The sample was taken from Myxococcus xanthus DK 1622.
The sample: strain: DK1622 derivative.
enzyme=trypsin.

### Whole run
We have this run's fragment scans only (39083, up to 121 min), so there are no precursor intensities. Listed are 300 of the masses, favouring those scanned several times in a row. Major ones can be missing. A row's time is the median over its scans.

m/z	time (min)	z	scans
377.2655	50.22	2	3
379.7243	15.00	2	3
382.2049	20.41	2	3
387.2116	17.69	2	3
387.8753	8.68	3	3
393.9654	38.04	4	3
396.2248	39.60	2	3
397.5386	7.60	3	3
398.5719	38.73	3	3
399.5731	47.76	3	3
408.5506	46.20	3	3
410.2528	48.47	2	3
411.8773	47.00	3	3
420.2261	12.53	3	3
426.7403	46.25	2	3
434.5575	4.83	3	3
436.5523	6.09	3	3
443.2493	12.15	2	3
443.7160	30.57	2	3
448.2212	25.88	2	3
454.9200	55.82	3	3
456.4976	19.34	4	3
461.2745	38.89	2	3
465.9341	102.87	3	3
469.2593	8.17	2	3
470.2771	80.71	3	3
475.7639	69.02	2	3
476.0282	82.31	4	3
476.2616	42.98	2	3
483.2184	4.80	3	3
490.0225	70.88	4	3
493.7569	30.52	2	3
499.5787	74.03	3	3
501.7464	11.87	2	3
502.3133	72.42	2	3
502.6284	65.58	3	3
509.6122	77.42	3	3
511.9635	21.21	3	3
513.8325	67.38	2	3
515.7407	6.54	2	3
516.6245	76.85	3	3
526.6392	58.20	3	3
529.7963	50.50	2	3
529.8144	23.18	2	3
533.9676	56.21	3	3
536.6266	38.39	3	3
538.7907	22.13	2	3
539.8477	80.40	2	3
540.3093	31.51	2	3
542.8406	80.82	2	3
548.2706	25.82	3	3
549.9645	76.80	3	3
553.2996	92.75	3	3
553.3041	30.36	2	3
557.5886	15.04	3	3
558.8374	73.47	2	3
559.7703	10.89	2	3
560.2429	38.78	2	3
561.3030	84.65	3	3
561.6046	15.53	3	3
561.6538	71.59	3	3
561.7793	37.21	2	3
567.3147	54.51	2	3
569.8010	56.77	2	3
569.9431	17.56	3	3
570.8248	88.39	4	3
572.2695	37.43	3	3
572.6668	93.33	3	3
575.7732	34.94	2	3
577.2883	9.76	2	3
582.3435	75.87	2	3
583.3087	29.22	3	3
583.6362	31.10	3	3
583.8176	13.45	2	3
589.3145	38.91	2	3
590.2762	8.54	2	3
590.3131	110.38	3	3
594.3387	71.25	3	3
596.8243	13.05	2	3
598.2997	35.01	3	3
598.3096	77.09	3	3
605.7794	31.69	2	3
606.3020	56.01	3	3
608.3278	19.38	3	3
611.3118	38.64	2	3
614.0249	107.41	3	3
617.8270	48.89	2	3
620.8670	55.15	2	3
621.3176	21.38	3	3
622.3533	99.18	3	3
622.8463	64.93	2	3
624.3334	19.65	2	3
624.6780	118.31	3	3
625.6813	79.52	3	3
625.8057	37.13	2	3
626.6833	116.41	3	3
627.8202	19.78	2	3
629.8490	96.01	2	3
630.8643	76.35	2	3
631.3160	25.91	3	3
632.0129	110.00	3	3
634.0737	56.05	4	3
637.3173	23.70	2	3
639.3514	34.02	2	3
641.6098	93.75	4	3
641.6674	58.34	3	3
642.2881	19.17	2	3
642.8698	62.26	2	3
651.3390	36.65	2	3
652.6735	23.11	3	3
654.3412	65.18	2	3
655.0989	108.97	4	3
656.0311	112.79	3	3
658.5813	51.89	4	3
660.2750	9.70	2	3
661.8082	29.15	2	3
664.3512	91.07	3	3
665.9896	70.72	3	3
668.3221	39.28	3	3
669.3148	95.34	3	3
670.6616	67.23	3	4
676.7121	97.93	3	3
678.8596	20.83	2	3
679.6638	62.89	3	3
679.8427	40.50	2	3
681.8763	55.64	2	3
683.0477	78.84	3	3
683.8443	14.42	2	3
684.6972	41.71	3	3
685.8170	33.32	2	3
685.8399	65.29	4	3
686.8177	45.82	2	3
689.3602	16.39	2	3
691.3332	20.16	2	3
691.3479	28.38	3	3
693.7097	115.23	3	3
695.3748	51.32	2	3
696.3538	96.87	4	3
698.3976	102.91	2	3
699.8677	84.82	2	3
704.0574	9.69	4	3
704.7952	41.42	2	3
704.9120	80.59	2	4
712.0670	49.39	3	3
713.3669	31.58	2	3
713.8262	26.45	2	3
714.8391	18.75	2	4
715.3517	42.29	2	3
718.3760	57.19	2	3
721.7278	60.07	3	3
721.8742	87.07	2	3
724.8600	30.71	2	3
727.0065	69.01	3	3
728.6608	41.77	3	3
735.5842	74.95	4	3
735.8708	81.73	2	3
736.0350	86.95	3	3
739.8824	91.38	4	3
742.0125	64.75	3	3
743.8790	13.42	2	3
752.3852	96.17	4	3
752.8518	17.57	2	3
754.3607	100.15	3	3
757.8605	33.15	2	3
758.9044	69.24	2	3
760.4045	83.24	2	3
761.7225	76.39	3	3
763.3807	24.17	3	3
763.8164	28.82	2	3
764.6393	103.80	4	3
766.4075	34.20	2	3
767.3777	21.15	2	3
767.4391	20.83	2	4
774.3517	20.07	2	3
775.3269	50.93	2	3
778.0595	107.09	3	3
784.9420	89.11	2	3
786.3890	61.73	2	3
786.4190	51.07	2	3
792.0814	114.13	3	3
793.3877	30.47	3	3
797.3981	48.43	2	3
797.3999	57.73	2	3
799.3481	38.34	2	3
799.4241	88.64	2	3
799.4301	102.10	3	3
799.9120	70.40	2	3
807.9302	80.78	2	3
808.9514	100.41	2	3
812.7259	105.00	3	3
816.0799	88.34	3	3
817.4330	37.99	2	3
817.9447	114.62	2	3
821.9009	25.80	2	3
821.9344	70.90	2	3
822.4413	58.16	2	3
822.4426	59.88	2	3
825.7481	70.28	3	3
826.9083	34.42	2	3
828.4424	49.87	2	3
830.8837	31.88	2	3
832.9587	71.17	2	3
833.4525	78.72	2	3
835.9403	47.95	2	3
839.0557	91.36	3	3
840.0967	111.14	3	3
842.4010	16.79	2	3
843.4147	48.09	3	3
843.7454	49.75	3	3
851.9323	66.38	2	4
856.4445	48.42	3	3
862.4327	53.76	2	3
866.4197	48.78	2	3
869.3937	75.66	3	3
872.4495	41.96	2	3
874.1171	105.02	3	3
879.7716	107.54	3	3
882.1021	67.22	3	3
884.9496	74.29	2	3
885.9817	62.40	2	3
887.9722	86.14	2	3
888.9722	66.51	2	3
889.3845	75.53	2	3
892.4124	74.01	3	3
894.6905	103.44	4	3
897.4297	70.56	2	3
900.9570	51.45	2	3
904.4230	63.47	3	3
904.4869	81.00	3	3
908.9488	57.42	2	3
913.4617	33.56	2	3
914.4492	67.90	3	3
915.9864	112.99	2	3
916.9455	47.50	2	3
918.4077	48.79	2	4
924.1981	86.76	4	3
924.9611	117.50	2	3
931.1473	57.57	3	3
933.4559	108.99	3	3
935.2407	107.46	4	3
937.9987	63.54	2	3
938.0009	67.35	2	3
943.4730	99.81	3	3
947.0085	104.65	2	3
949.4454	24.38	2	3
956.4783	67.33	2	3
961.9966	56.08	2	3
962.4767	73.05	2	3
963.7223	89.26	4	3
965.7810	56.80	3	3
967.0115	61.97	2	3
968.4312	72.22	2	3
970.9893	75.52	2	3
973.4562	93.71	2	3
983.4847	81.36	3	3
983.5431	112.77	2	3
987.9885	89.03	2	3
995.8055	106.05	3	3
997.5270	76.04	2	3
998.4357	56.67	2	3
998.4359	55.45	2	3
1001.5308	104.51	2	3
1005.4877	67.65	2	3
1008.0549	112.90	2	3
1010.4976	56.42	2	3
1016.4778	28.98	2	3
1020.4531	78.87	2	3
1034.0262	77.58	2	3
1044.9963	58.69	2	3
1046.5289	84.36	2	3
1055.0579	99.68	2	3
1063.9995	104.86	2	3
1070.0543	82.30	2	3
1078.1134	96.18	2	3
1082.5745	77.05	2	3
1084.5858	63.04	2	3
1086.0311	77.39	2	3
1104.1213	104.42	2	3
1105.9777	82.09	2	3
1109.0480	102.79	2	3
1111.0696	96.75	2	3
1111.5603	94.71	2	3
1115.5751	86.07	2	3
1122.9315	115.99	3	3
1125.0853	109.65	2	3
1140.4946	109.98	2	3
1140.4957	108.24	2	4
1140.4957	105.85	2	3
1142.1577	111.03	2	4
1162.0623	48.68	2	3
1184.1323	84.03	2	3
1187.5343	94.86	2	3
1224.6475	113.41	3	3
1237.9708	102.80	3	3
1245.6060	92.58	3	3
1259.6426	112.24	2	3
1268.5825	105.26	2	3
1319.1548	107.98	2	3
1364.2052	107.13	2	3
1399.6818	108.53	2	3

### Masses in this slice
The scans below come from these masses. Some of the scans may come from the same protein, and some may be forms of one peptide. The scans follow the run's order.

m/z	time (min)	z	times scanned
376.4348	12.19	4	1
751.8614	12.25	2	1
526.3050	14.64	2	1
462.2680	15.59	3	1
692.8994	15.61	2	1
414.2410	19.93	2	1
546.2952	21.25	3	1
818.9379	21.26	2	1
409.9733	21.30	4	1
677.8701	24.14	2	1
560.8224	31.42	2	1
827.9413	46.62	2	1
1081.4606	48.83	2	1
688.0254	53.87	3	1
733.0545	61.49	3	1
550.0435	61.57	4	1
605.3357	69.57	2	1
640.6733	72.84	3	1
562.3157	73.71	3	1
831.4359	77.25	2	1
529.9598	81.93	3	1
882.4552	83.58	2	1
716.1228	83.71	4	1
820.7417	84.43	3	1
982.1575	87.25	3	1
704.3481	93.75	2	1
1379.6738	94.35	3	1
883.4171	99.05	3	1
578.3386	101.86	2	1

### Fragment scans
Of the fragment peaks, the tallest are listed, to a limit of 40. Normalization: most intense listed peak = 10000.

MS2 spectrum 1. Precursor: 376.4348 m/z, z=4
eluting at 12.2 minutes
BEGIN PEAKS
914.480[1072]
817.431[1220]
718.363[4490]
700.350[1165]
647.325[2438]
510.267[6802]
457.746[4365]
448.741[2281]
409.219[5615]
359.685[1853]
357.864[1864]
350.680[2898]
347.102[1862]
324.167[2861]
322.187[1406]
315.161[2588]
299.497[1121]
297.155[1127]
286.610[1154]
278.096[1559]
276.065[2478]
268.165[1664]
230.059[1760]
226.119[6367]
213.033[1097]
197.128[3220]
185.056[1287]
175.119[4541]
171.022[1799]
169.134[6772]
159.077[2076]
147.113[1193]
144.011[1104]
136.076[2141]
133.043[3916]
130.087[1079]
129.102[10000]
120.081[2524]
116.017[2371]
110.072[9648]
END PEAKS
Candidate peptides:
#1 C(cam)DANKPVAHTSFR	very strong, 99%
From: Uncharacterized protein (MXAN_5628, Q1D0Q6)
Fragment matches: imm(H) = 110.072 | y4 = 510.267 | internal-PV-CO = 169.134 | y3 = 409.219 | y1 = 175.119 | y6 = 718.363 | y8^2+ = 457.746 | a1 = 133.043 | internal-PV = 197.128 | y6-H2O^2+ = 350.680 | y5^2+ = 324.167 | y5-H2O^2+ = 315.161 | imm(F) = 120.081 | b2 = 276.065 | y5 = 647.325 | y8-H2O^2+ = 448.741 | b3 = 347.102 | y6^2+ = 359.685 | internal-PVA = 268.165 | y2 = 322.187 | y7 = 817.431 | y6-H2O = 700.350 | b5-NH3^2+ = 286.610 | y8 = 914.480

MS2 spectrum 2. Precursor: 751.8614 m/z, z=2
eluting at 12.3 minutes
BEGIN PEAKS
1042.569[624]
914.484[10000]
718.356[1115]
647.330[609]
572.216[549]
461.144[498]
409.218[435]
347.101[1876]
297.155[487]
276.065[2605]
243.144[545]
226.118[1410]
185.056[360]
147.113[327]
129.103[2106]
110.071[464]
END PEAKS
The same neutral mass as scan 1, in a different charge state and at about the same time. Recurring here: that scan's b2, b3, y3, y5, y6 and y8.
Candidate peptides:
#1 C(cam)DANKPVAHTSFR	very strong, 99%
From: Uncharacterized protein (MXAN_5628, Q1D0Q6)
Fragment matches: y8 = 914.484 | b2 = 276.065 | b3 = 347.101 | y6 = 718.356 | y9 = 1042.569 | y5 = 647.330 | b5-NH3 = 572.216 | internal-NK = 243.144 | b4 = 461.144 | imm(H) = 110.071 | y3 = 409.218

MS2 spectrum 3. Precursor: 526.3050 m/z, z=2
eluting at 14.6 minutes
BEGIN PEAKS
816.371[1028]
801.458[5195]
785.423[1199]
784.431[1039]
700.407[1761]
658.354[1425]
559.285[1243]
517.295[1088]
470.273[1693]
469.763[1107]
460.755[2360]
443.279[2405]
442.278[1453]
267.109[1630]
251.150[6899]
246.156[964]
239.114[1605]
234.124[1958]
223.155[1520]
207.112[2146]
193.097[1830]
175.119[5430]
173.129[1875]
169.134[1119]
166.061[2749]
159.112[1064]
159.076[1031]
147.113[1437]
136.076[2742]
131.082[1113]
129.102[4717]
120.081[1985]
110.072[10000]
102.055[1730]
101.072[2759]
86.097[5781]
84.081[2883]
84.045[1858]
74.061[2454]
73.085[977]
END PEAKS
Candidate peptides:
#1 LHTLQGQVR	very strong, 99%
From: Sigma-54 dependent transcriptional regulator, Fis family (MXAN_5879, Q1D007)
Fragment matches: imm(H) = 110.072 | b2 = 251.150 | imm(L/I) = 86.097 | y1 = 175.119 | y7 = 801.458 | imm(Q) = 101.072 | imm(T) = 74.061 | y8-H2O^2+ = 460.755 | imm(Q-NH3) = 84.045 | y6 = 700.407 | internal-HT = 239.114 | a2 = 223.155 | y8^2+ = 469.763 | p-H2O^2+ = 517.295 | y7-NH3 = 784.431

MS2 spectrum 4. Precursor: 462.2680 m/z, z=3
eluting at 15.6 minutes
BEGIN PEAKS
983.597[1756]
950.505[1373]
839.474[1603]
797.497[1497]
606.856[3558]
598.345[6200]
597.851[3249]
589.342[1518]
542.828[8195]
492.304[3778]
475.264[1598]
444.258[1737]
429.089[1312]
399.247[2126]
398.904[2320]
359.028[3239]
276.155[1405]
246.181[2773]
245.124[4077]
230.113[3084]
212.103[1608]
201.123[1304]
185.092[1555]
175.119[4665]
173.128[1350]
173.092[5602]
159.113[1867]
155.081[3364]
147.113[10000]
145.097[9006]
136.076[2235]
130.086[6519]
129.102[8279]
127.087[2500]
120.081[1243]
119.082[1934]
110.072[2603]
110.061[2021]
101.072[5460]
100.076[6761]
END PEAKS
Candidate peptides:
#1 ATQTSVQRPVAVK	very strong, 99%
From: non-specific serine/threonine protein kinase (MXAN_3338, Q1D736)
Fragment matches: y1 = 147.113 | a2 = 145.097 | y1-H2O = 129.102 | y10^2+ = 542.828 | y1-NH3 = 130.086 | y11-NH3^2+ = 598.345 | b2 = 173.092 | imm(Q) = 101.072 | y9^2+ = 492.304 | y11^2+ = 606.856 | b2-H2O = 155.081 | y11-H2O^2+ = 597.851 | internal-TQ = 230.113 | y2 = 246.181 | y3^2+ = 159.113 | y9 = 983.597 | internal-TQ-H2O = 212.103 | y7 = 797.497

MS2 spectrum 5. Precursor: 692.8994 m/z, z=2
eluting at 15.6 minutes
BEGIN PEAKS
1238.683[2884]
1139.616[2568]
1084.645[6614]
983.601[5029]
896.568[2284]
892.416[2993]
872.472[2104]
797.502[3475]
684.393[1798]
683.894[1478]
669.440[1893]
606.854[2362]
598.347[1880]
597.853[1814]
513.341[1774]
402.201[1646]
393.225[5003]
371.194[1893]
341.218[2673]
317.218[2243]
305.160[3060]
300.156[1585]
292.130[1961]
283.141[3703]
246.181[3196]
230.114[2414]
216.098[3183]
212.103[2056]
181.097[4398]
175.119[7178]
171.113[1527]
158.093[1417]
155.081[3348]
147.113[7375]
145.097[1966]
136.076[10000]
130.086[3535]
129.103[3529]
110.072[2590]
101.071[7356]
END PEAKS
The same neutral mass as scan 4, in a different charge state and at about the same time. Recurring here: scan 4's y1, y2, y7, y9 and y11^2+.
Candidate peptides:
#1 ATQTSVQRPVAVK	very strong, 99%
From: non-specific serine/threonine protein kinase (MXAN_3338, Q1D736)
Fragment matches: y1 = 147.113 | imm(Q) = 101.071 | y10 = 1084.645 | y9 = 983.601 | b3-H2O = 283.141 | y1-NH3 = 130.086 | y1-H2O = 129.103 | y7 = 797.502 | b2-H2O = 155.081 | y2 = 246.181 | b12 = 1238.683 | b11 = 1139.616 | internal-TQ = 230.114 | y11^2+ = 606.854 | y8 = 896.568 | y3 = 317.218 | internal-TQ-H2O = 212.103 | a2 = 145.097 | y6 = 669.440 | y11-NH3^2+ = 598.347 | y11-H2O^2+ = 597.853 | p-NH3^2+ = 684.393 | y5 = 513.341 | b4 = 402.201 | internal-VA = 171.113 | p-H2O^2+ = 683.894

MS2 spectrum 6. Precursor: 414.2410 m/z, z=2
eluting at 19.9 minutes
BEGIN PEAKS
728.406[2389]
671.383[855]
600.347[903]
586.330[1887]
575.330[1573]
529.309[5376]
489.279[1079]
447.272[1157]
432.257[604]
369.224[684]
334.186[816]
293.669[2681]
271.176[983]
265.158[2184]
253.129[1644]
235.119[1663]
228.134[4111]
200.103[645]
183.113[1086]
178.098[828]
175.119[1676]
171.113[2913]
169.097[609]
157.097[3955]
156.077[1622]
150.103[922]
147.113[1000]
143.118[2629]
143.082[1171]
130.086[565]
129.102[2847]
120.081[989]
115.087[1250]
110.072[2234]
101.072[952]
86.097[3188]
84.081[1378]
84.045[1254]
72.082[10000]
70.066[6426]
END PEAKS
Candidate peptides:
#1 VGAAPSLGR	very strong, 99%
From: non-specific serine/threonine protein kinase (MXAN_3338, Q1D736)
Fragment matches: imm(V) = 72.082 | imm(P) = 70.066 | y5 = 529.309 | b3 = 228.134 | b2 = 157.097 | imm(L/I) = 86.097 | internal-LG = 171.113 | a2 = 129.102 | internal-LG-CO = 143.118 | y8 = 728.406 | y5^2+ = 265.158 | y1 = 175.119 | internal-AA-CO = 115.087 | internal-AA = 143.082 | y6 = 600.347 | y7 = 671.383 | internal-GAA = 200.103 | internal-AP = 169.097 | y4 = 432.257

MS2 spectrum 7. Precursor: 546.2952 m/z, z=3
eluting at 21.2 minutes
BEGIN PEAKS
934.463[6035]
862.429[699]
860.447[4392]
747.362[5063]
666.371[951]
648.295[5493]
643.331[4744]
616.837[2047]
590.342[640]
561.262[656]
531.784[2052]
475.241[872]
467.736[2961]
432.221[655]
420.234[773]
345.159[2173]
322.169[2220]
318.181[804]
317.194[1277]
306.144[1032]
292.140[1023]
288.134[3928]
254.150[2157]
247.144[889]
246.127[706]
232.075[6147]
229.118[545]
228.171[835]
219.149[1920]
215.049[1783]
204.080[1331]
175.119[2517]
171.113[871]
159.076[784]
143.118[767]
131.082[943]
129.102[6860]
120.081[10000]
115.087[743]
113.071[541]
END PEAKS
Candidate peptides:
#1 GTFVAVKPGHPAYHR	very strong, 99%
From: Thioesterase family protein (MXAN_2732, Q1D8S4)
Fragment matches: imm(F) = 120.081 | y8 = 934.463 | y5 = 643.331 | b3-H2O = 288.134 | y8^2+ = 467.736 | y1 = 175.119 | y5^2+ = 322.169 | y9^2+ = 531.784 | y11^2+ = 616.837 | internal-FV-CO = 219.149 | b3 = 306.144 | internal-PGH = 292.140 | y12^2+ = 666.371 | a2 = 131.082 | internal-FV = 247.144 | y3 = 475.241 | internal-VA = 171.113 | internal-VK = 228.171 | internal-FVA = 318.181 | b2 = 159.076 | internal-KPGH = 420.234 | internal-VA-CO = 143.118

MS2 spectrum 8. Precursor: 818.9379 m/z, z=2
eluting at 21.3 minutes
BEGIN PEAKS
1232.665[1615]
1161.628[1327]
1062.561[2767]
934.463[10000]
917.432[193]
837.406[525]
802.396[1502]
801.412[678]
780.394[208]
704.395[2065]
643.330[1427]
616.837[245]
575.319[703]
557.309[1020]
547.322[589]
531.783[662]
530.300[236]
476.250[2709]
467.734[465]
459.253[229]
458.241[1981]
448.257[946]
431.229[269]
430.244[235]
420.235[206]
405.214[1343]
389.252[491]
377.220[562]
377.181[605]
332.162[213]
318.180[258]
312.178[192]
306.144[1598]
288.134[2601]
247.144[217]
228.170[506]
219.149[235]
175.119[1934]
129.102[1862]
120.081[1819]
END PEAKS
The same neutral mass as scan 7, at another charge and at about the same time. Shared peaks include that scan's b3, y1, y5, y8, y8^2+, y9^2+ and y11^2+.
Candidate peptides:
#1 GTFVAVKPGHPAYHR	very strong, 99%
From: Thioesterase family protein (MXAN_2732, Q1D8S4)
Fragment matches: y8 = 934.463 | y9 = 1062.561 | b5 = 476.250 | b3-H2O = 288.134 | b5-H2O = 458.241 | y1 = 175.119 | imm(F) = 120.081 | y11 = 1232.665 | b3 = 306.144 | y5 = 643.330 | b4 = 405.214 | y10 = 1161.628 | b6-H2O = 557.309 | a5 = 448.257 | b6 = 575.319 | y9^2+ = 531.783 | a6 = 547.322 | a4 = 377.220 | y7 = 837.406 | internal-VK = 228.170 | y8^2+ = 467.734 | internal-FVA = 318.180 | y11^2+ = 616.837 | internal-FV-CO = 219.149 | internal-FV = 247.144 | internal-PAY = 332.162 | y6 = 780.394 | internal-KPGH = 420.235 | y8-NH3 = 917.432 | y2 = 312.178

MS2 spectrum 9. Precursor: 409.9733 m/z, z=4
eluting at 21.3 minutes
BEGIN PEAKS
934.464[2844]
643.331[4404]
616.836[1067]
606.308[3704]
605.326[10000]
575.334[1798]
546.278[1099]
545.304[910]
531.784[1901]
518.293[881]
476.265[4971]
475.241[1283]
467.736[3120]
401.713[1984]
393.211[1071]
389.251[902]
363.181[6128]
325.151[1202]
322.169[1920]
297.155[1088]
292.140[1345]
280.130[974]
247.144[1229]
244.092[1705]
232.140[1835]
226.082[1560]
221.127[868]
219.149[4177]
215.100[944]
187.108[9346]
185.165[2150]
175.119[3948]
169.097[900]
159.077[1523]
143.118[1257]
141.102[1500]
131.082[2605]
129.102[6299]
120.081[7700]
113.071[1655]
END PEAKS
The same neutral mass as scan 7, at another charge and at about the same time. Recurring here: that scan's y1, y3, y5, y5^2+, y8, y8^2+, y9^2+ and y11^2+.
Candidate peptides:
#1 GTFVAVKPGHPAYHR	very strong, 99%
From: Thioesterase family protein (MXAN_2732, Q1D8S4)
Fragment matches: imm(F) = 120.081 | internal-GHPA = 363.181 | y5 = 643.331 | y1 = 175.119 | y8^2+ = 467.736 | y8 = 934.464 | a2 = 131.082 | y5^2+ = 322.169 | y9^2+ = 531.784 | b2 = 159.077 | internal-PGH = 292.140 | y3 = 475.241 | y4 = 546.278 | y11^2+ = 616.836

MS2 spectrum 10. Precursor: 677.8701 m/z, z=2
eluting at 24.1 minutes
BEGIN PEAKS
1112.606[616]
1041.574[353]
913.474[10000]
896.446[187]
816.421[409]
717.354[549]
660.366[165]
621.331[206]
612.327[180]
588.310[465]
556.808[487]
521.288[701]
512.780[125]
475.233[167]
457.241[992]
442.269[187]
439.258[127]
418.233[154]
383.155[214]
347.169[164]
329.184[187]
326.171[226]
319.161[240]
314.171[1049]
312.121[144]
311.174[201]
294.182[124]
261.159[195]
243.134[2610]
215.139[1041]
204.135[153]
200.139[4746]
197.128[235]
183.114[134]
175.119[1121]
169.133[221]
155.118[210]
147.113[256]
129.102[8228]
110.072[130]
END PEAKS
Candidate peptides:
#1 LEAKPVEIQGDR	very strong, 99%
From: Thioesterase family protein (MXAN_2732, Q1D8S4)
Fragment matches: y8 = 913.474 | internal-AK = 200.139 | b2 = 243.134 | y1 = 175.119 | b3 = 314.171 | a2 = 215.139 | y8^2+ = 457.241 | y9^2+ = 521.288 | y10 = 1112.606 | y6 = 717.354 | y10^2+ = 556.808 | y5 = 588.310 | y7 = 816.421 | y9 = 1041.574 | internal-PV = 197.128 | internal-PVE = 326.171 | internal-PV-CO = 169.133 | y11^2+ = 621.331 | internal-EAK-H2O = 311.174 | b4 = 442.269 | y8-NH3 = 896.446 | internal-EAK = 329.184 | y11-H2O^2+ = 612.327 | y3 = 347.169 | internal-PVEI = 439.258 | y9-NH3^2+ = 512.780

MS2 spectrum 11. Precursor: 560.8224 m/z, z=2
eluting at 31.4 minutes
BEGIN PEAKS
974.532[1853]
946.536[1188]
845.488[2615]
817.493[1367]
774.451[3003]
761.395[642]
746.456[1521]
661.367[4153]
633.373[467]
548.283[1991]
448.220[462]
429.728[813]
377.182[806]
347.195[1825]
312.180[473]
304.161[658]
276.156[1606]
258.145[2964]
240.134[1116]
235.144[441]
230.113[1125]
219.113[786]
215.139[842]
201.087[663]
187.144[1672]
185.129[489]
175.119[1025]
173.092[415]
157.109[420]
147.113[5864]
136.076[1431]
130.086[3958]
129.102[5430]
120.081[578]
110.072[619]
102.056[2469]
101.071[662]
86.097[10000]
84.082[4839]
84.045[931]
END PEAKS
Candidate peptides:
#1 RVYELIAEK	very strong, 99%
From: Thioester reductase (TE) domain-containing protein (MXAN_3020, Q1D7Z4)
Fragment matches: imm(L/I) = 86.097 | y1 = 147.113 | y1-H2O = 129.102 | imm(K-NH3) = 84.082 | b5 = 661.367 | y1-NH3 = 130.086 | b6 = 774.451 | y2-H2O = 258.145 | b7 = 845.488 | imm(E) = 102.056 | b4 = 548.283 | b8 = 974.532 | y3 = 347.195 | y2 = 276.156 | a6 = 746.456 | imm(Y) = 136.076 | a7 = 817.493 | a8 = 946.536 | imm(E-H2O) = 84.045 | internal-AE = 201.087 | internal-IA = 185.129 | a5 = 633.373 | internal-AE-CO = 173.092

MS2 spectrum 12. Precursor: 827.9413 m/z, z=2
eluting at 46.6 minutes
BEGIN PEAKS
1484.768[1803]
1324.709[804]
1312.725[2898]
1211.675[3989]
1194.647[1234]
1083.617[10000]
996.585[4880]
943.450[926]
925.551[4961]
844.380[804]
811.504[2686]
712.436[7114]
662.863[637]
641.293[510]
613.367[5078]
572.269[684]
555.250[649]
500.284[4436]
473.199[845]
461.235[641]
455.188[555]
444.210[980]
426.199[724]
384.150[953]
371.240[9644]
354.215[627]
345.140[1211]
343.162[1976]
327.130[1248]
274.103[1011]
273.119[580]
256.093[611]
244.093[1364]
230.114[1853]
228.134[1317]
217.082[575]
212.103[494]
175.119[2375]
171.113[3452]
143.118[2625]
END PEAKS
Candidate peptides:
#1 VAGDTQSANVVLEPVR	very strong, 99%
From: non-specific serine/threonine protein kinase (MXAN_3338, Q1D736)
Fragment matches: y10 = 1083.617 | y3 = 371.240 | y6 = 712.436 | y5 = 613.367 | y8 = 925.551 | y9 = 996.585 | y4 = 500.284 | y11 = 1211.675 | b2 = 171.113 | y12 = 1312.725 | y7 = 811.504 | a2 = 143.118 | y1 = 175.119 | b4 = 343.162 | internal-TQ = 230.114 | y14 = 1484.768 | internal-AGD = 244.093 | b3 = 228.134 | internal-DTQ-H2O = 327.130 | y11-NH3 = 1194.647 | internal-DTQ = 345.140 | internal-GDT = 274.103 | b5 = 444.210 | b10 = 943.450 | b9 = 844.380 | b5-H2O = 426.199 | b6 = 572.269 | y3-NH3 = 354.215 | internal-GDT-H2O = 256.093 | internal-SAN = 273.119 | internal-DT = 217.082 | b7-H2O = 641.293 | internal-TQ-H2O = 212.103

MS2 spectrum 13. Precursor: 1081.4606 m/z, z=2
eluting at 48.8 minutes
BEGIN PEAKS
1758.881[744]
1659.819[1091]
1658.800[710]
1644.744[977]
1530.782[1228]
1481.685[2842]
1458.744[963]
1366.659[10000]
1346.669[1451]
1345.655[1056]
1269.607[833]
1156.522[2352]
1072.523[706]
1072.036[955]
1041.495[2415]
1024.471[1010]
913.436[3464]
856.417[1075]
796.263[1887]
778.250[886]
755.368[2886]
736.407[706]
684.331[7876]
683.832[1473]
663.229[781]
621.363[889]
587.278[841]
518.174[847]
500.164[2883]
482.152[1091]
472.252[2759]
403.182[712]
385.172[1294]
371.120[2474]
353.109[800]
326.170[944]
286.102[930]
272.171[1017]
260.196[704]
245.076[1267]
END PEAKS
Candidate peptides:
#1 EGSDEYDPLDQGTAPDAERP	very strong, 99%
From: Thioester reductase (TE) domain-containing protein (MXAN_3020, Q1D7Z4)
Fragment matches: y13 = 1366.659 | y6 = 684.331 | y9 = 913.436 | y7 = 755.368 | b5-H2O = 500.164 | y14 = 1481.685 | y4 = 472.252 | b4-H2O = 371.120 | y10 = 1041.495 | y11 = 1156.522 | b7 = 796.263 | y13^2+ = 683.832 | internal-TAPD = 385.172 | internal-DE = 245.076 | y8 = 856.417 | y2 = 272.171 | y10-NH3 = 1024.471 | y15 = 1644.744 | internal-DPL = 326.170 | b7-H2O = 778.250 | b5 = 518.174 | y5 = 587.278 | y12 = 1269.607 | b6-H2O = 663.229

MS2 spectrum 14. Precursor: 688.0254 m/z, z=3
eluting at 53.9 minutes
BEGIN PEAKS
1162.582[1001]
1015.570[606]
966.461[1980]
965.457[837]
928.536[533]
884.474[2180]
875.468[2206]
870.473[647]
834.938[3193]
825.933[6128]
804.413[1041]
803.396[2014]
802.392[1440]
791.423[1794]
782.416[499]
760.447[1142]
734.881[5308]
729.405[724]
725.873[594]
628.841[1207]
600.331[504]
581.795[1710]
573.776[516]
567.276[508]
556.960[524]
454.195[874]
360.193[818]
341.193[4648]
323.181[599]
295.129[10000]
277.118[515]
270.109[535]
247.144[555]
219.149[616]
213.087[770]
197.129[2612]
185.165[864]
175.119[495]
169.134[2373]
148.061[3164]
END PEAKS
Candidate peptides:
#1 SPRPPPKPASPSGPDISVFE	very strong, 99%
From: non-specific serine/threonine protein kinase (MXAN_3338, Q1D736)
Fragment matches: y2 = 295.129 | b17-H2O^2+ = 825.933 | b15^2+ = 734.881 | b3 = 341.193 | b17^2+ = 834.938 | y1 = 148.061 | b18-H2O^2+ = 875.468 | b18^2+ = 884.474 | b16^2+ = 791.423 | b13^2+ = 628.841 | b7 = 760.447 | internal-PSGPD = 454.195 | internal-PD = 213.087 | internal-VF-CO = 219.149 | b10 = 1015.570 | b3-H2O = 323.181 | b15-H2O^2+ = 725.873 | internal-VF = 247.144 | internal-GPD = 270.109 | b9 = 928.536 | y2-H2O = 277.118 | internal-PSGPDI = 567.276 | b12^2+ = 600.331 | b16-H2O^2+ = 782.416

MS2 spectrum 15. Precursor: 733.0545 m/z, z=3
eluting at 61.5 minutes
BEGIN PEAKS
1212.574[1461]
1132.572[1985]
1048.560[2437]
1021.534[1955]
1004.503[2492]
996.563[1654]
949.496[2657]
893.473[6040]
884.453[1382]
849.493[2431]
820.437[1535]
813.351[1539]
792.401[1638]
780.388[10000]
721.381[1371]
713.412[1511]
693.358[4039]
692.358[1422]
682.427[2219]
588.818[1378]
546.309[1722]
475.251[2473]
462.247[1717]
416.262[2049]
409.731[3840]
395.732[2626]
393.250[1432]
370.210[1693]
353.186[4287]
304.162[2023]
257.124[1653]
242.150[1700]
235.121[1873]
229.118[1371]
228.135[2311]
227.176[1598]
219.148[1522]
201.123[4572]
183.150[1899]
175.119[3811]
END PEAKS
Candidate peptides:
#1 DLKPHNIMVQQLSGQDFVK	very strong, 99%
From: non-specific serine/threonine protein kinase (MXAN_3338, Q1D736)
Fragment matches: y7 = 780.388 | y8 = 893.473 | a2 = 201.123 | b6^2+ = 353.186 | y6 = 693.358 | b7^2+ = 409.731 | b8 = 949.496 | y9-NH3 = 1004.503 | b8^2+ = 475.251 | b9 = 1048.560 | internal-NI = 228.135 | y10-NH3 = 1132.572 | y9 = 1021.534 | internal-PH = 235.121 | internal-PHNI = 462.247 | internal-QL = 242.150 | internal-QQL = 370.210 | internal-QQ = 257.124 | y3 = 393.250 | internal-PHNIMV = 692.358 | b10^2+ = 588.818 | b2 = 229.118

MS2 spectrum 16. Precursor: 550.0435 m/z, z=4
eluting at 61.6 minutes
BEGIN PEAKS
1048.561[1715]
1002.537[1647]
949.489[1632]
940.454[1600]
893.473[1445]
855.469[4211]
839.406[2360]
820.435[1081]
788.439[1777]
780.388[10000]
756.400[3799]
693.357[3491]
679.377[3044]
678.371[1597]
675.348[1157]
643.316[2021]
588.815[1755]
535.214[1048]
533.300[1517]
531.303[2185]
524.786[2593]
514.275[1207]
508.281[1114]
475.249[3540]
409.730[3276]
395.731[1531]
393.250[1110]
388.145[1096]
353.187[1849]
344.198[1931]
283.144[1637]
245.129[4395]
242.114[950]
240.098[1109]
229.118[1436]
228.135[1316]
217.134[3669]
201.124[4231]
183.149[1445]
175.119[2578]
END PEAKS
Same neutral mass as scan 15, at another charge and at about the same time. Recurring here: scan 15's b8, b8^2+, b9, b10^2+, y3, y6, y7 and y8.
Candidate peptides:
#1 DLKPHNIMVQQLSGQDFVK	very strong, 99%
From: non-specific serine/threonine protein kinase (MXAN_3338, Q1D736)
Fragment matches: y7 = 780.388 | a2 = 201.124 | b8^2+ = 475.249 | y6 = 693.357 | b7^2+ = 409.730 | b9^2+ = 524.786 | internal-IMV = 344.198 | b6^2+ = 353.187 | b10^2+ = 588.815 | b9 = 1048.561 | b8 = 949.489 | y8 = 893.473 | b2 = 229.118 | internal-NI = 228.135 | y6-H2O = 675.348 | y4 = 508.281 | y3 = 393.250 | internal-SGQD = 388.145

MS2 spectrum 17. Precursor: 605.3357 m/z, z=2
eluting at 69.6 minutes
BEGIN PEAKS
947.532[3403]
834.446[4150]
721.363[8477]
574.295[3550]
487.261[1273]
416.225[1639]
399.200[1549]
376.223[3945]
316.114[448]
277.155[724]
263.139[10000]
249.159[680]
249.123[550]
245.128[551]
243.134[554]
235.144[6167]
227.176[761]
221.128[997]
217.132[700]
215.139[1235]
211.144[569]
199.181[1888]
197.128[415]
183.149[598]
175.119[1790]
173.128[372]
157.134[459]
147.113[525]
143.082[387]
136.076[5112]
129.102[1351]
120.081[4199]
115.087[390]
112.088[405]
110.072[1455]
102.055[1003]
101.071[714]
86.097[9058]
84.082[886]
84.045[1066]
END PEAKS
Candidate peptides:
#1 VYLIFSAPGSR	very strong, 99%
From: Elongation factor G-binding protein C-terminal treble-clef zinc-finger domain-containing protein (MXAN_2271, Q1DA31)
Fragment matches: b2 = 263.139 | imm(L/I) = 86.097 | y7 = 721.363 | a2 = 235.144 | imm(Y) = 136.076 | imm(F) = 120.081 | y8 = 834.446 | b3 = 376.223 | y6 = 574.295 | y9 = 947.532 | internal-LI-CO = 199.181 | y1 = 175.119 | y4 = 416.225 | y4-NH3 = 399.200 | y5 = 487.261 | internal-LI = 227.176 | internal-YL = 277.155 | internal-YL-CO = 249.159 | b2-H2O = 245.128 | imm(R-NH3) = 112.088

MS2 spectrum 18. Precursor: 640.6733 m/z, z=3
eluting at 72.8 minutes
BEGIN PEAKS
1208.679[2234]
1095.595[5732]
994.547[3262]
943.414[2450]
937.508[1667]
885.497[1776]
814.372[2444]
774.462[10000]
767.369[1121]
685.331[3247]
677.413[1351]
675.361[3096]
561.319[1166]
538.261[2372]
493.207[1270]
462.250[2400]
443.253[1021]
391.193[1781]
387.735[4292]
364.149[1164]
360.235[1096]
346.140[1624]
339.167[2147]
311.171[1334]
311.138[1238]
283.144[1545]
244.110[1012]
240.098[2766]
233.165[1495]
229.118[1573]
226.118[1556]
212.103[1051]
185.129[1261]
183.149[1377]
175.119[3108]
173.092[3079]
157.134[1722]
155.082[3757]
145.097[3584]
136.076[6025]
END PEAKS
Candidate peptides:
#1 ATAGTYFITGYPGFIGKR	weak, 50%
#2 ATAGTYFLTGYPGFIGKR	weak, 50%
From: Thioester reductase (TE) domain-containing protein (MXAN_3020, Q1D7Z4)
Fragment matches, taking the likeliest candidate: y7 = 774.462 | imm(Y) = 136.076 | y10 = 1095.595 | y7^2+ = 387.735 | b2-H2O = 155.082 | a2 = 145.097 | y9 = 994.547 | y1 = 175.119 | b2 = 173.092 | y11 = 1208.679 | b3-H2O = 226.118 | b4-H2O = 283.144 | y6 = 677.413 | internal-YF = 311.138 | y3 = 360.235

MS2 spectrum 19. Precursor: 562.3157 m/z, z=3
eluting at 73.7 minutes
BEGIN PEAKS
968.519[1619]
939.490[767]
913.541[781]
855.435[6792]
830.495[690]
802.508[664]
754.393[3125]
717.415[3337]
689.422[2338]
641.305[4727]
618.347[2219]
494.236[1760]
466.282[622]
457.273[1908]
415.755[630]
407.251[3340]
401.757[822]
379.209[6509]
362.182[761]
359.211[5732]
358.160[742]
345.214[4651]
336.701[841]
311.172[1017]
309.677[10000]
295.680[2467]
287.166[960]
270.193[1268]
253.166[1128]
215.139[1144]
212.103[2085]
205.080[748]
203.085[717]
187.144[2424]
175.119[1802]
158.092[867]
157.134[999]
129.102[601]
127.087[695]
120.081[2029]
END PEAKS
Candidate peptides:
#1 LRHPNVITIFDFGR	very strong, 99%
From: non-specific serine/threonine protein kinase (MXAN_3338, Q1D736)
Fragment matches: b5^2+ = 309.677 | y7 = 855.435 | y3 = 379.209 | b6^2+ = 359.211 | y5 = 641.305 | b3 = 407.251 | b6 = 717.415 | y6 = 754.393 | internal-IT-CO = 187.144 | a6 = 689.422 | b5 = 618.347 | internal-PN = 212.103 | imm(F) = 120.081 | b8-H2O^2+ = 457.273 | y1 = 175.119 | y4 = 494.236 | y8 = 968.519 | b2 = 270.193 | internal-IT = 215.139 | b2-NH3 = 253.166 | internal-PNV = 311.172 | y1-NH3 = 158.092 | b8-H2O = 913.541 | y3-NH3 = 362.182 | b2-NH3^2+ = 127.087 | b7 = 830.495 | a7 = 802.508 | b7^2+ = 415.755 | b8^2+ = 466.282

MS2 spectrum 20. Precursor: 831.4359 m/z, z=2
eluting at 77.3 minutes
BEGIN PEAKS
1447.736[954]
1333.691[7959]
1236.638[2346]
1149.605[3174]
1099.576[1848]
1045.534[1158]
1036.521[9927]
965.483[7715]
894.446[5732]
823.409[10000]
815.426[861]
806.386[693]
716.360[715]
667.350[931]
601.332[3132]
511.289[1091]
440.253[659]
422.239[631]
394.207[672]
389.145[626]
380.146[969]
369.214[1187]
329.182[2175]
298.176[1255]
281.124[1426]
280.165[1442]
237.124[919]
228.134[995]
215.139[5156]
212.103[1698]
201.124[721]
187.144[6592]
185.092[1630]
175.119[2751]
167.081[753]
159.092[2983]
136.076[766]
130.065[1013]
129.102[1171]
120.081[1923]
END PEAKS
Candidate peptides:
#1 TLNPSLAAAPQFFER	very strong, 99%
From: non-specific serine/threonine protein kinase (MXAN_3338, Q1D736)
Fragment matches: y6 = 823.409 | y9 = 1036.521 | y12 = 1333.691 | y8 = 965.483 | a2 = 187.144 | y7 = 894.446 | b2 = 215.139 | y10 = 1149.605 | y1 = 175.119 | y11 = 1236.638 | b3 = 329.182 | imm(F) = 120.081 | internal-NP = 212.103 | internal-PS = 185.092 | internal-PSL-H2O = 280.165 | internal-PSL = 298.176 | internal-PSLA = 369.214 | internal-PSLAAA = 511.289 | internal-LN = 228.134 | y13 = 1447.736 | y12^2+ = 667.350 | internal-PS-H2O = 167.081 | internal-SL = 201.124 | y6-NH3 = 806.386 | internal-PSLAA = 440.253

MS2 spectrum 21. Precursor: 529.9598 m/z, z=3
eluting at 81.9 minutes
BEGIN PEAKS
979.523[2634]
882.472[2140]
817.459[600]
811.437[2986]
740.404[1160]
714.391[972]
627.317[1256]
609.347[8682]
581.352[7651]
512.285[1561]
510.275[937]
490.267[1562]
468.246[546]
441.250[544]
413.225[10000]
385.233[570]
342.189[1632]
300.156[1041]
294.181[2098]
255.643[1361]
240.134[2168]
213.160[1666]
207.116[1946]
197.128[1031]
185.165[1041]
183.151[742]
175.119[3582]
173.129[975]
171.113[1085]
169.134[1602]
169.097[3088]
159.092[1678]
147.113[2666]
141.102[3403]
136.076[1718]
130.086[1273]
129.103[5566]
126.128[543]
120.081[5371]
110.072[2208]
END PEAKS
Candidate peptides:
#1 RQGAPVPAALDAFFK	very strong, 99%
From: non-specific serine/threonine protein kinase (MXAN_3338, Q1D736)
Fragment matches: b4 = 413.225 | b6 = 609.347 | a6 = 581.352 | y1-H2O = 129.103 | imm(F) = 120.081 | internal-AP-CO = 141.102 | internal-AP = 169.097 | y7 = 811.437 | y1 = 147.113 | y9 = 979.523 | internal-PAA = 240.134 | y8 = 882.472 | y2 = 294.181 | b4^2+ = 207.116 | b3 = 342.189 | internal-PV-CO = 169.134 | y9^2+ = 490.267 | y4 = 512.285 | b5^2+ = 255.643 | y1-NH3 = 130.086 | y5 = 627.317 | y6 = 740.404 | internal-ALD = 300.156 | internal-PV = 197.128 | b5 = 510.275 | a4 = 385.233 | internal-PAALD = 468.246 | y3 = 441.250

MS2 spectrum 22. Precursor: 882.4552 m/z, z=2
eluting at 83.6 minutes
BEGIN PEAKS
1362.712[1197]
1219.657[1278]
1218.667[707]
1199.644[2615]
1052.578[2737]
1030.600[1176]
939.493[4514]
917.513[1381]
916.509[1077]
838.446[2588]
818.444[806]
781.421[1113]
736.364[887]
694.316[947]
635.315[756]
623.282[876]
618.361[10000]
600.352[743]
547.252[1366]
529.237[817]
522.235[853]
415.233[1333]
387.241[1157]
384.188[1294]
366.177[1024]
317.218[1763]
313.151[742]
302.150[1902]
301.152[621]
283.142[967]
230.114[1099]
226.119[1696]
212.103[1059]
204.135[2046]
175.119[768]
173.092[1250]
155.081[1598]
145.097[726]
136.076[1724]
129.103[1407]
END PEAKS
Candidate peptides:
#1 ATAGTYFITGYPGFIGK	weak, 50%
#2 ATAGTYFLTGYPGFIGK	weak, 50%
From: Thioester reductase (TE) domain-containing protein (MXAN_3020, Q1D7Z4)
Fragment matches, taking the likeliest candidate: y6 = 618.361 | y9 = 939.493 | y10 = 1052.578 | y11 = 1199.644 | y8 = 838.446 | y2 = 204.135 | internal-PGF = 302.150 | y3 = 317.218 | imm(Y) = 136.076 | b3-H2O = 226.119 | b2-H2O = 155.081 | y1-H2O = 129.103 | b6-H2O = 547.252 | internal-PGFI = 415.233 | b5-H2O = 384.188 | b2 = 173.092 | y12 = 1362.712 | y7 = 781.421 | internal-TAG = 230.114 | internal-TAG-H2O = 212.103 | b4-H2O = 283.142 | b7-H2O = 694.316 | a2 = 145.097 | b4 = 301.152

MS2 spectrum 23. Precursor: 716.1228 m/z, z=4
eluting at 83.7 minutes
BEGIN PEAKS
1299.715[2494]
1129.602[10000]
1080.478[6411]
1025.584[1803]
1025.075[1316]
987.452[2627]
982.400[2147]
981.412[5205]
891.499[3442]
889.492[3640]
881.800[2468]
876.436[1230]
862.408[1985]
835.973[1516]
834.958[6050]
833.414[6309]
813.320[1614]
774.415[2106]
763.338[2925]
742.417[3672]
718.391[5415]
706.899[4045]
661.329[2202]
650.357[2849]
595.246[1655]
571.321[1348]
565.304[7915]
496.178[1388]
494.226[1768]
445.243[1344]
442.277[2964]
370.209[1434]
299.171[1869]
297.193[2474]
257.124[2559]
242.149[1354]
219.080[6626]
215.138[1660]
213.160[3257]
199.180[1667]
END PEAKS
Candidate peptides: no reliable match

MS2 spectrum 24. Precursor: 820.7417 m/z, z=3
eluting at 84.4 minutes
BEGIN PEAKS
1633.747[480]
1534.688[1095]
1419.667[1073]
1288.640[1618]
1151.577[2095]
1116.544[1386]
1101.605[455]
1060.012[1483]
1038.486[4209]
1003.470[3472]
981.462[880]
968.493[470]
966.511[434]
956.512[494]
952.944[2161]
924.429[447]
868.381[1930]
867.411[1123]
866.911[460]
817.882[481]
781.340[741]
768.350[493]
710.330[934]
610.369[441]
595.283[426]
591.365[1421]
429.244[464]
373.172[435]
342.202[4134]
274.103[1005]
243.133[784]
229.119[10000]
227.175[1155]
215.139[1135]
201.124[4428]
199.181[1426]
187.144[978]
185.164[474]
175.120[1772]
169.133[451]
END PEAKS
Candidate peptides:
#1 VELLTGDVVDMHLGLSGEEYQR	very strong, 99%
From: Thioester reductase (TE) domain-containing protein (MXAN_3020, Q1D7Z4)
Fragment matches: b2 = 229.119 | a2 = 201.124 | y9 = 1038.486 | b3 = 342.202 | y18^2+ = 1003.470 | y17^2+ = 952.944 | y10 = 1151.577 | y7 = 868.381 | y1 = 175.120 | y11 = 1288.640 | y19^2+ = 1060.012 | internal-LL-CO = 199.181 | y20^2+ = 1116.544 | internal-LL = 227.175 | internal-LT = 215.139 | y13 = 1534.688 | y12 = 1419.667 | internal-TGD = 274.103 | internal-LT-CO = 187.144 | y12^2+ = 710.330 | y8 = 981.462 | internal-EL = 243.133 | y6 = 781.340 | y14 = 1633.747 | y15^2+ = 866.911 | y16^2+ = 924.429 | internal-TGDV = 373.172 | y4 = 595.283

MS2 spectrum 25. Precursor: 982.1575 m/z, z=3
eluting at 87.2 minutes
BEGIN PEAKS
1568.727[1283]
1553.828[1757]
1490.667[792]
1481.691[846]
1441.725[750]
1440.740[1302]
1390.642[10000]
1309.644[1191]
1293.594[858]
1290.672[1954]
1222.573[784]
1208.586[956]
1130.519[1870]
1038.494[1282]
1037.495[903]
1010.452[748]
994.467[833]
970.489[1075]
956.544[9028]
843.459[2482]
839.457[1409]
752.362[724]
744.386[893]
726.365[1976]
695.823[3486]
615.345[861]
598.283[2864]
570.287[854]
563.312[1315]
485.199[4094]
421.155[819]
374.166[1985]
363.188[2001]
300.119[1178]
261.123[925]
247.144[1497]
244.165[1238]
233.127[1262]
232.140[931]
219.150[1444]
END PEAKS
Candidate peptides:
#1 KTGGATVEVIPSDGQLPYC(cam)MLYTVSEK picked at isotope +1	very strong, 99%
From: Uncharacterized protein (MXAN_5628, Q1D0Q6)
Fragment matches: y11 = 1390.642 | b10 = 956.544 | internal-PSDGQ = 485.199 | y11^2+ = 695.823 | internal-PSDGQL = 598.283 | b9 = 843.459 | y3 = 363.188 | y6 = 726.365 | y9 = 1130.519 | b16 = 1553.828 | y7 = 839.457 | y5 = 563.312 | b15 = 1440.740 | internal-PY-CO = 233.127 | internal-PSD = 300.119 | y8 = 970.489 | internal-PY = 261.123 | b8 = 744.386 | b7 = 615.345 | y10 = 1293.594 | y17^2+ = 994.467 | internal-PYC(cam) = 421.155 | y12^2+ = 752.362

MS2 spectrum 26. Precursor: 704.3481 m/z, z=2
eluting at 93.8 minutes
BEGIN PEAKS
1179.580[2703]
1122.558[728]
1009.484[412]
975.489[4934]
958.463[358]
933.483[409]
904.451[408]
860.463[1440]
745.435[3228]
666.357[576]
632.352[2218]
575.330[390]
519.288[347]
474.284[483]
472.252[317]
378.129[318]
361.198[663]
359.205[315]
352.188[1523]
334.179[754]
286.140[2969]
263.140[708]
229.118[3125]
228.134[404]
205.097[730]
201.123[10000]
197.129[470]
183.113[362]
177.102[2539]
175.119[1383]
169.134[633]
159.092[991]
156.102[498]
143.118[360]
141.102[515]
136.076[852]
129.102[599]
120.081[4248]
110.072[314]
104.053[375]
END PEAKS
Candidate peptides: not identified

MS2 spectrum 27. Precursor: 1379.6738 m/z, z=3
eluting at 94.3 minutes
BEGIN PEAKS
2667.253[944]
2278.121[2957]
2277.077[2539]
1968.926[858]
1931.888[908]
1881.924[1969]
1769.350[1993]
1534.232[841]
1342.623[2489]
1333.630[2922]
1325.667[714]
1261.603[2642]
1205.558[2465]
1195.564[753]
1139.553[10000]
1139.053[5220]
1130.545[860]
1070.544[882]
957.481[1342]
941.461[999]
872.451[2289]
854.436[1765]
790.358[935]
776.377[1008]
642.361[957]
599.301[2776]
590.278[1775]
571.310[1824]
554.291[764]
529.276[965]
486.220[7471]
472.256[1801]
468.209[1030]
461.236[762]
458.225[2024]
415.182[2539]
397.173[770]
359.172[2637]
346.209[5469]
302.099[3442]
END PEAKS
Candidate peptides: unknown

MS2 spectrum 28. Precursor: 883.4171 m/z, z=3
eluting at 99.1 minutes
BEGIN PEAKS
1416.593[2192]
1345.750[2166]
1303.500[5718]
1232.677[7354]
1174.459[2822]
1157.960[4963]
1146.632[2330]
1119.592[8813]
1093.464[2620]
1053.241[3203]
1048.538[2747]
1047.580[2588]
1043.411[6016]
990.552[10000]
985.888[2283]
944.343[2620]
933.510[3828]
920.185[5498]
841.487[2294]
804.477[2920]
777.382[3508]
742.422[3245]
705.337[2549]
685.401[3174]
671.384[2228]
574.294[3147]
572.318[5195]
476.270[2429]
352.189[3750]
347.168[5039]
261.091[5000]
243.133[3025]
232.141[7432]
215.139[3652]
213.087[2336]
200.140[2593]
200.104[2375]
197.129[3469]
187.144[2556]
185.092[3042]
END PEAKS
Candidate peptides:
#1 SPDGTC(cam)YYVMELLEGESLKETVK	very strong, 99%
From: non-specific serine/threonine protein kinase (MXAN_3338, Q1D736)
Fragment matches: y9 = 990.552 | y10 = 1119.592 | y11 = 1232.677 | b9 = 1043.411 | b11 = 1303.500 | y8 = 933.510 | b2 = 185.092 | y7 = 804.477 | b10 = 1174.459 | b8 = 944.343 | y4 = 476.270 | b12 = 1416.593 | y12 = 1345.750

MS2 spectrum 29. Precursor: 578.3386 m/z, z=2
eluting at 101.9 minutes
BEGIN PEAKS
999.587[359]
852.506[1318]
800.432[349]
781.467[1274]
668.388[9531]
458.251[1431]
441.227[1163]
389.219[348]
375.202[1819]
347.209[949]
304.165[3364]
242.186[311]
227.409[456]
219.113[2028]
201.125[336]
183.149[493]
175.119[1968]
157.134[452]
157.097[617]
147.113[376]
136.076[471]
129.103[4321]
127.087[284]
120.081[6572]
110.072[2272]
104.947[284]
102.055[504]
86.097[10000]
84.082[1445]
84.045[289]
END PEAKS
Candidate peptides:
#1 GVFALPLPWR	very strong, 99%
From: UDP-phosphate N-acetylglucosaminyl 1-phosphate transferase (MXAN_2319, Q1D9Y4)
Fragment matches: imm(L/I) = 86.097 | y5 = 668.388 | imm(F) = 120.081 | a2 = 129.103 | b3 = 304.165 | internal-FA = 219.113 | y1 = 175.119 | b4 = 375.202 | y3 = 458.251 | y7 = 852.506 | y6 = 781.467 | y3-NH3 = 441.227 | a4 = 347.209 | b2 = 157.097 | y8 = 999.587

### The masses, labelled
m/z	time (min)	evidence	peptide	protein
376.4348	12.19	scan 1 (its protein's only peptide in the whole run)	C(cam)DANKPVAHTSFR	Uncharacterized protein (Q1D0Q6) (rests on one peptide)
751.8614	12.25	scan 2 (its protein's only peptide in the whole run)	C(cam)DANKPVAHTSFR	Uncharacterized protein (Q1D0Q6) (rests on one peptide)
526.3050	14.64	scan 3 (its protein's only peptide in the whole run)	LHTLQGQVR	Sigma-54 dependent transcriptional regulator, Fis family (Q1D007) (rests on one peptide)
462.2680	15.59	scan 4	ATQTSVQRPVAVK	non-specific serine/threonine protein kinase (Q1D736)
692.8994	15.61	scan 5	ATQTSVQRPVAVK	non-specific serine/threonine protein kinase (Q1D736)
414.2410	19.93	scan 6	VGAAPSLGR	non-specific serine/threonine protein kinase (Q1D736)
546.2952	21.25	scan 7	GTFVAVKPGHPAYHR	Thioesterase family protein (Q1D8S4)
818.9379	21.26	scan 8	GTFVAVKPGHPAYHR	Thioesterase family protein (Q1D8S4)
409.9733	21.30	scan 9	GTFVAVKPGHPAYHR	Thioesterase family protein (Q1D8S4)
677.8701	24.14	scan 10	LEAKPVEIQGDR	Thioesterase family protein (Q1D8S4)
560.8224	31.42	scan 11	RVYELIAEK	Thioester reductase (TE) domain-containing protein (Q1D7Z4)
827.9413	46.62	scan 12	VAGDTQSANVVLEPVR	non-specific serine/threonine protein kinase (Q1D736)
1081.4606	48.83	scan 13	EGSDEYDPLDQGTAPDAERP	Thioester reductase (TE) domain-containing protein (Q1D7Z4)
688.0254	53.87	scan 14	SPRPPPKPASPSGPDISVFE	non-specific serine/threonine protein kinase (Q1D736)
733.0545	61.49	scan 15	DLKPHNIMVQQLSGQDFVK	non-specific serine/threonine protein kinase (Q1D736)
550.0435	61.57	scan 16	DLKPHNIMVQQLSGQDFVK	non-specific serine/threonine protein kinase (Q1D736)
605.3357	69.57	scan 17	VYLIFSAPGSR	Elongation factor G-binding protein C-terminal treble-clef zinc-finger domain-containing protein (Q1DA31)
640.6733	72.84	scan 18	ATAGTYFITGYPGFIGKR (I or L uncertain)	Thioester reductase (TE) domain-containing protein (Q1D7Z4)
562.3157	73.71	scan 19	LRHPNVITIFDFGR	non-specific serine/threonine protein kinase (Q1D736)
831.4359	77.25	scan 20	TLNPSLAAAPQFFER	non-specific serine/threonine protein kinase (Q1D736)
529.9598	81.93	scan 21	RQGAPVPAALDAFFK	non-specific serine/threonine protein kinase (Q1D736)
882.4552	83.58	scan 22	ATAGTYFITGYPGFIGK (I or L uncertain)	Thioester reductase (TE) domain-containing protein (Q1D7Z4)
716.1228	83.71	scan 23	not assigned	-
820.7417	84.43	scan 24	VELLTGDVVDMHLGLSGEEYQR	Thioester reductase (TE) domain-containing protein (Q1D7Z4)
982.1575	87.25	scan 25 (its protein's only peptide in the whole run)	KTGGATVEVIPSDGQLPYC(cam)MLYTVSEK picked at isotope +1	Uncharacterized protein (Q1D0Q6) (rests on one peptide)
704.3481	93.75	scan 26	not assigned	-
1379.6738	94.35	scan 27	not assigned	-
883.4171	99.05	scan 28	SPDGTC(cam)YYVMELLEGESLKETVK	non-specific serine/threonine protein kinase (Q1D736)
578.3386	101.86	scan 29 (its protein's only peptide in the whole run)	GVFALPLPWR	UDP-phosphate N-acetylglucosaminyl 1-phosphate transferase (Q1D9Y4) (rests on one peptide)

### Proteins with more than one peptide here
- Scans 1, 2 and 25: 2 peptides of Uncharacterized protein (MXAN_5628, Q1D0Q6). These scans cover residues 89-115 and 132-144 of its 246 residues.
- Scans 4, 5, 6, 12, 14, 15, 16, 19, 20, 21 and 28: 9 peptides of non-specific serine/threonine protein kinase (MXAN_3338, Q1D736). These scans cover residues 23-50, 61-97, 130-148, 236-250, 319-327, 495-510 and 517-536 of its 536 residues.
- Scans 7, 8, 9 and 10: 2 peptides of Thioesterase family protein (MXAN_2732, Q1D8S4). These scans cover residues 56-67 and 86-100 of its 101 residues.
- Scans 11, 13, 18, 22 and 24: 5 peptides of Thioester reductase (TE) domain-containing protein (MXAN_3020, Q1D7Z4). These scans cover residues 8-25, 63-84, 270-278 and 361-380 of its 380 residues.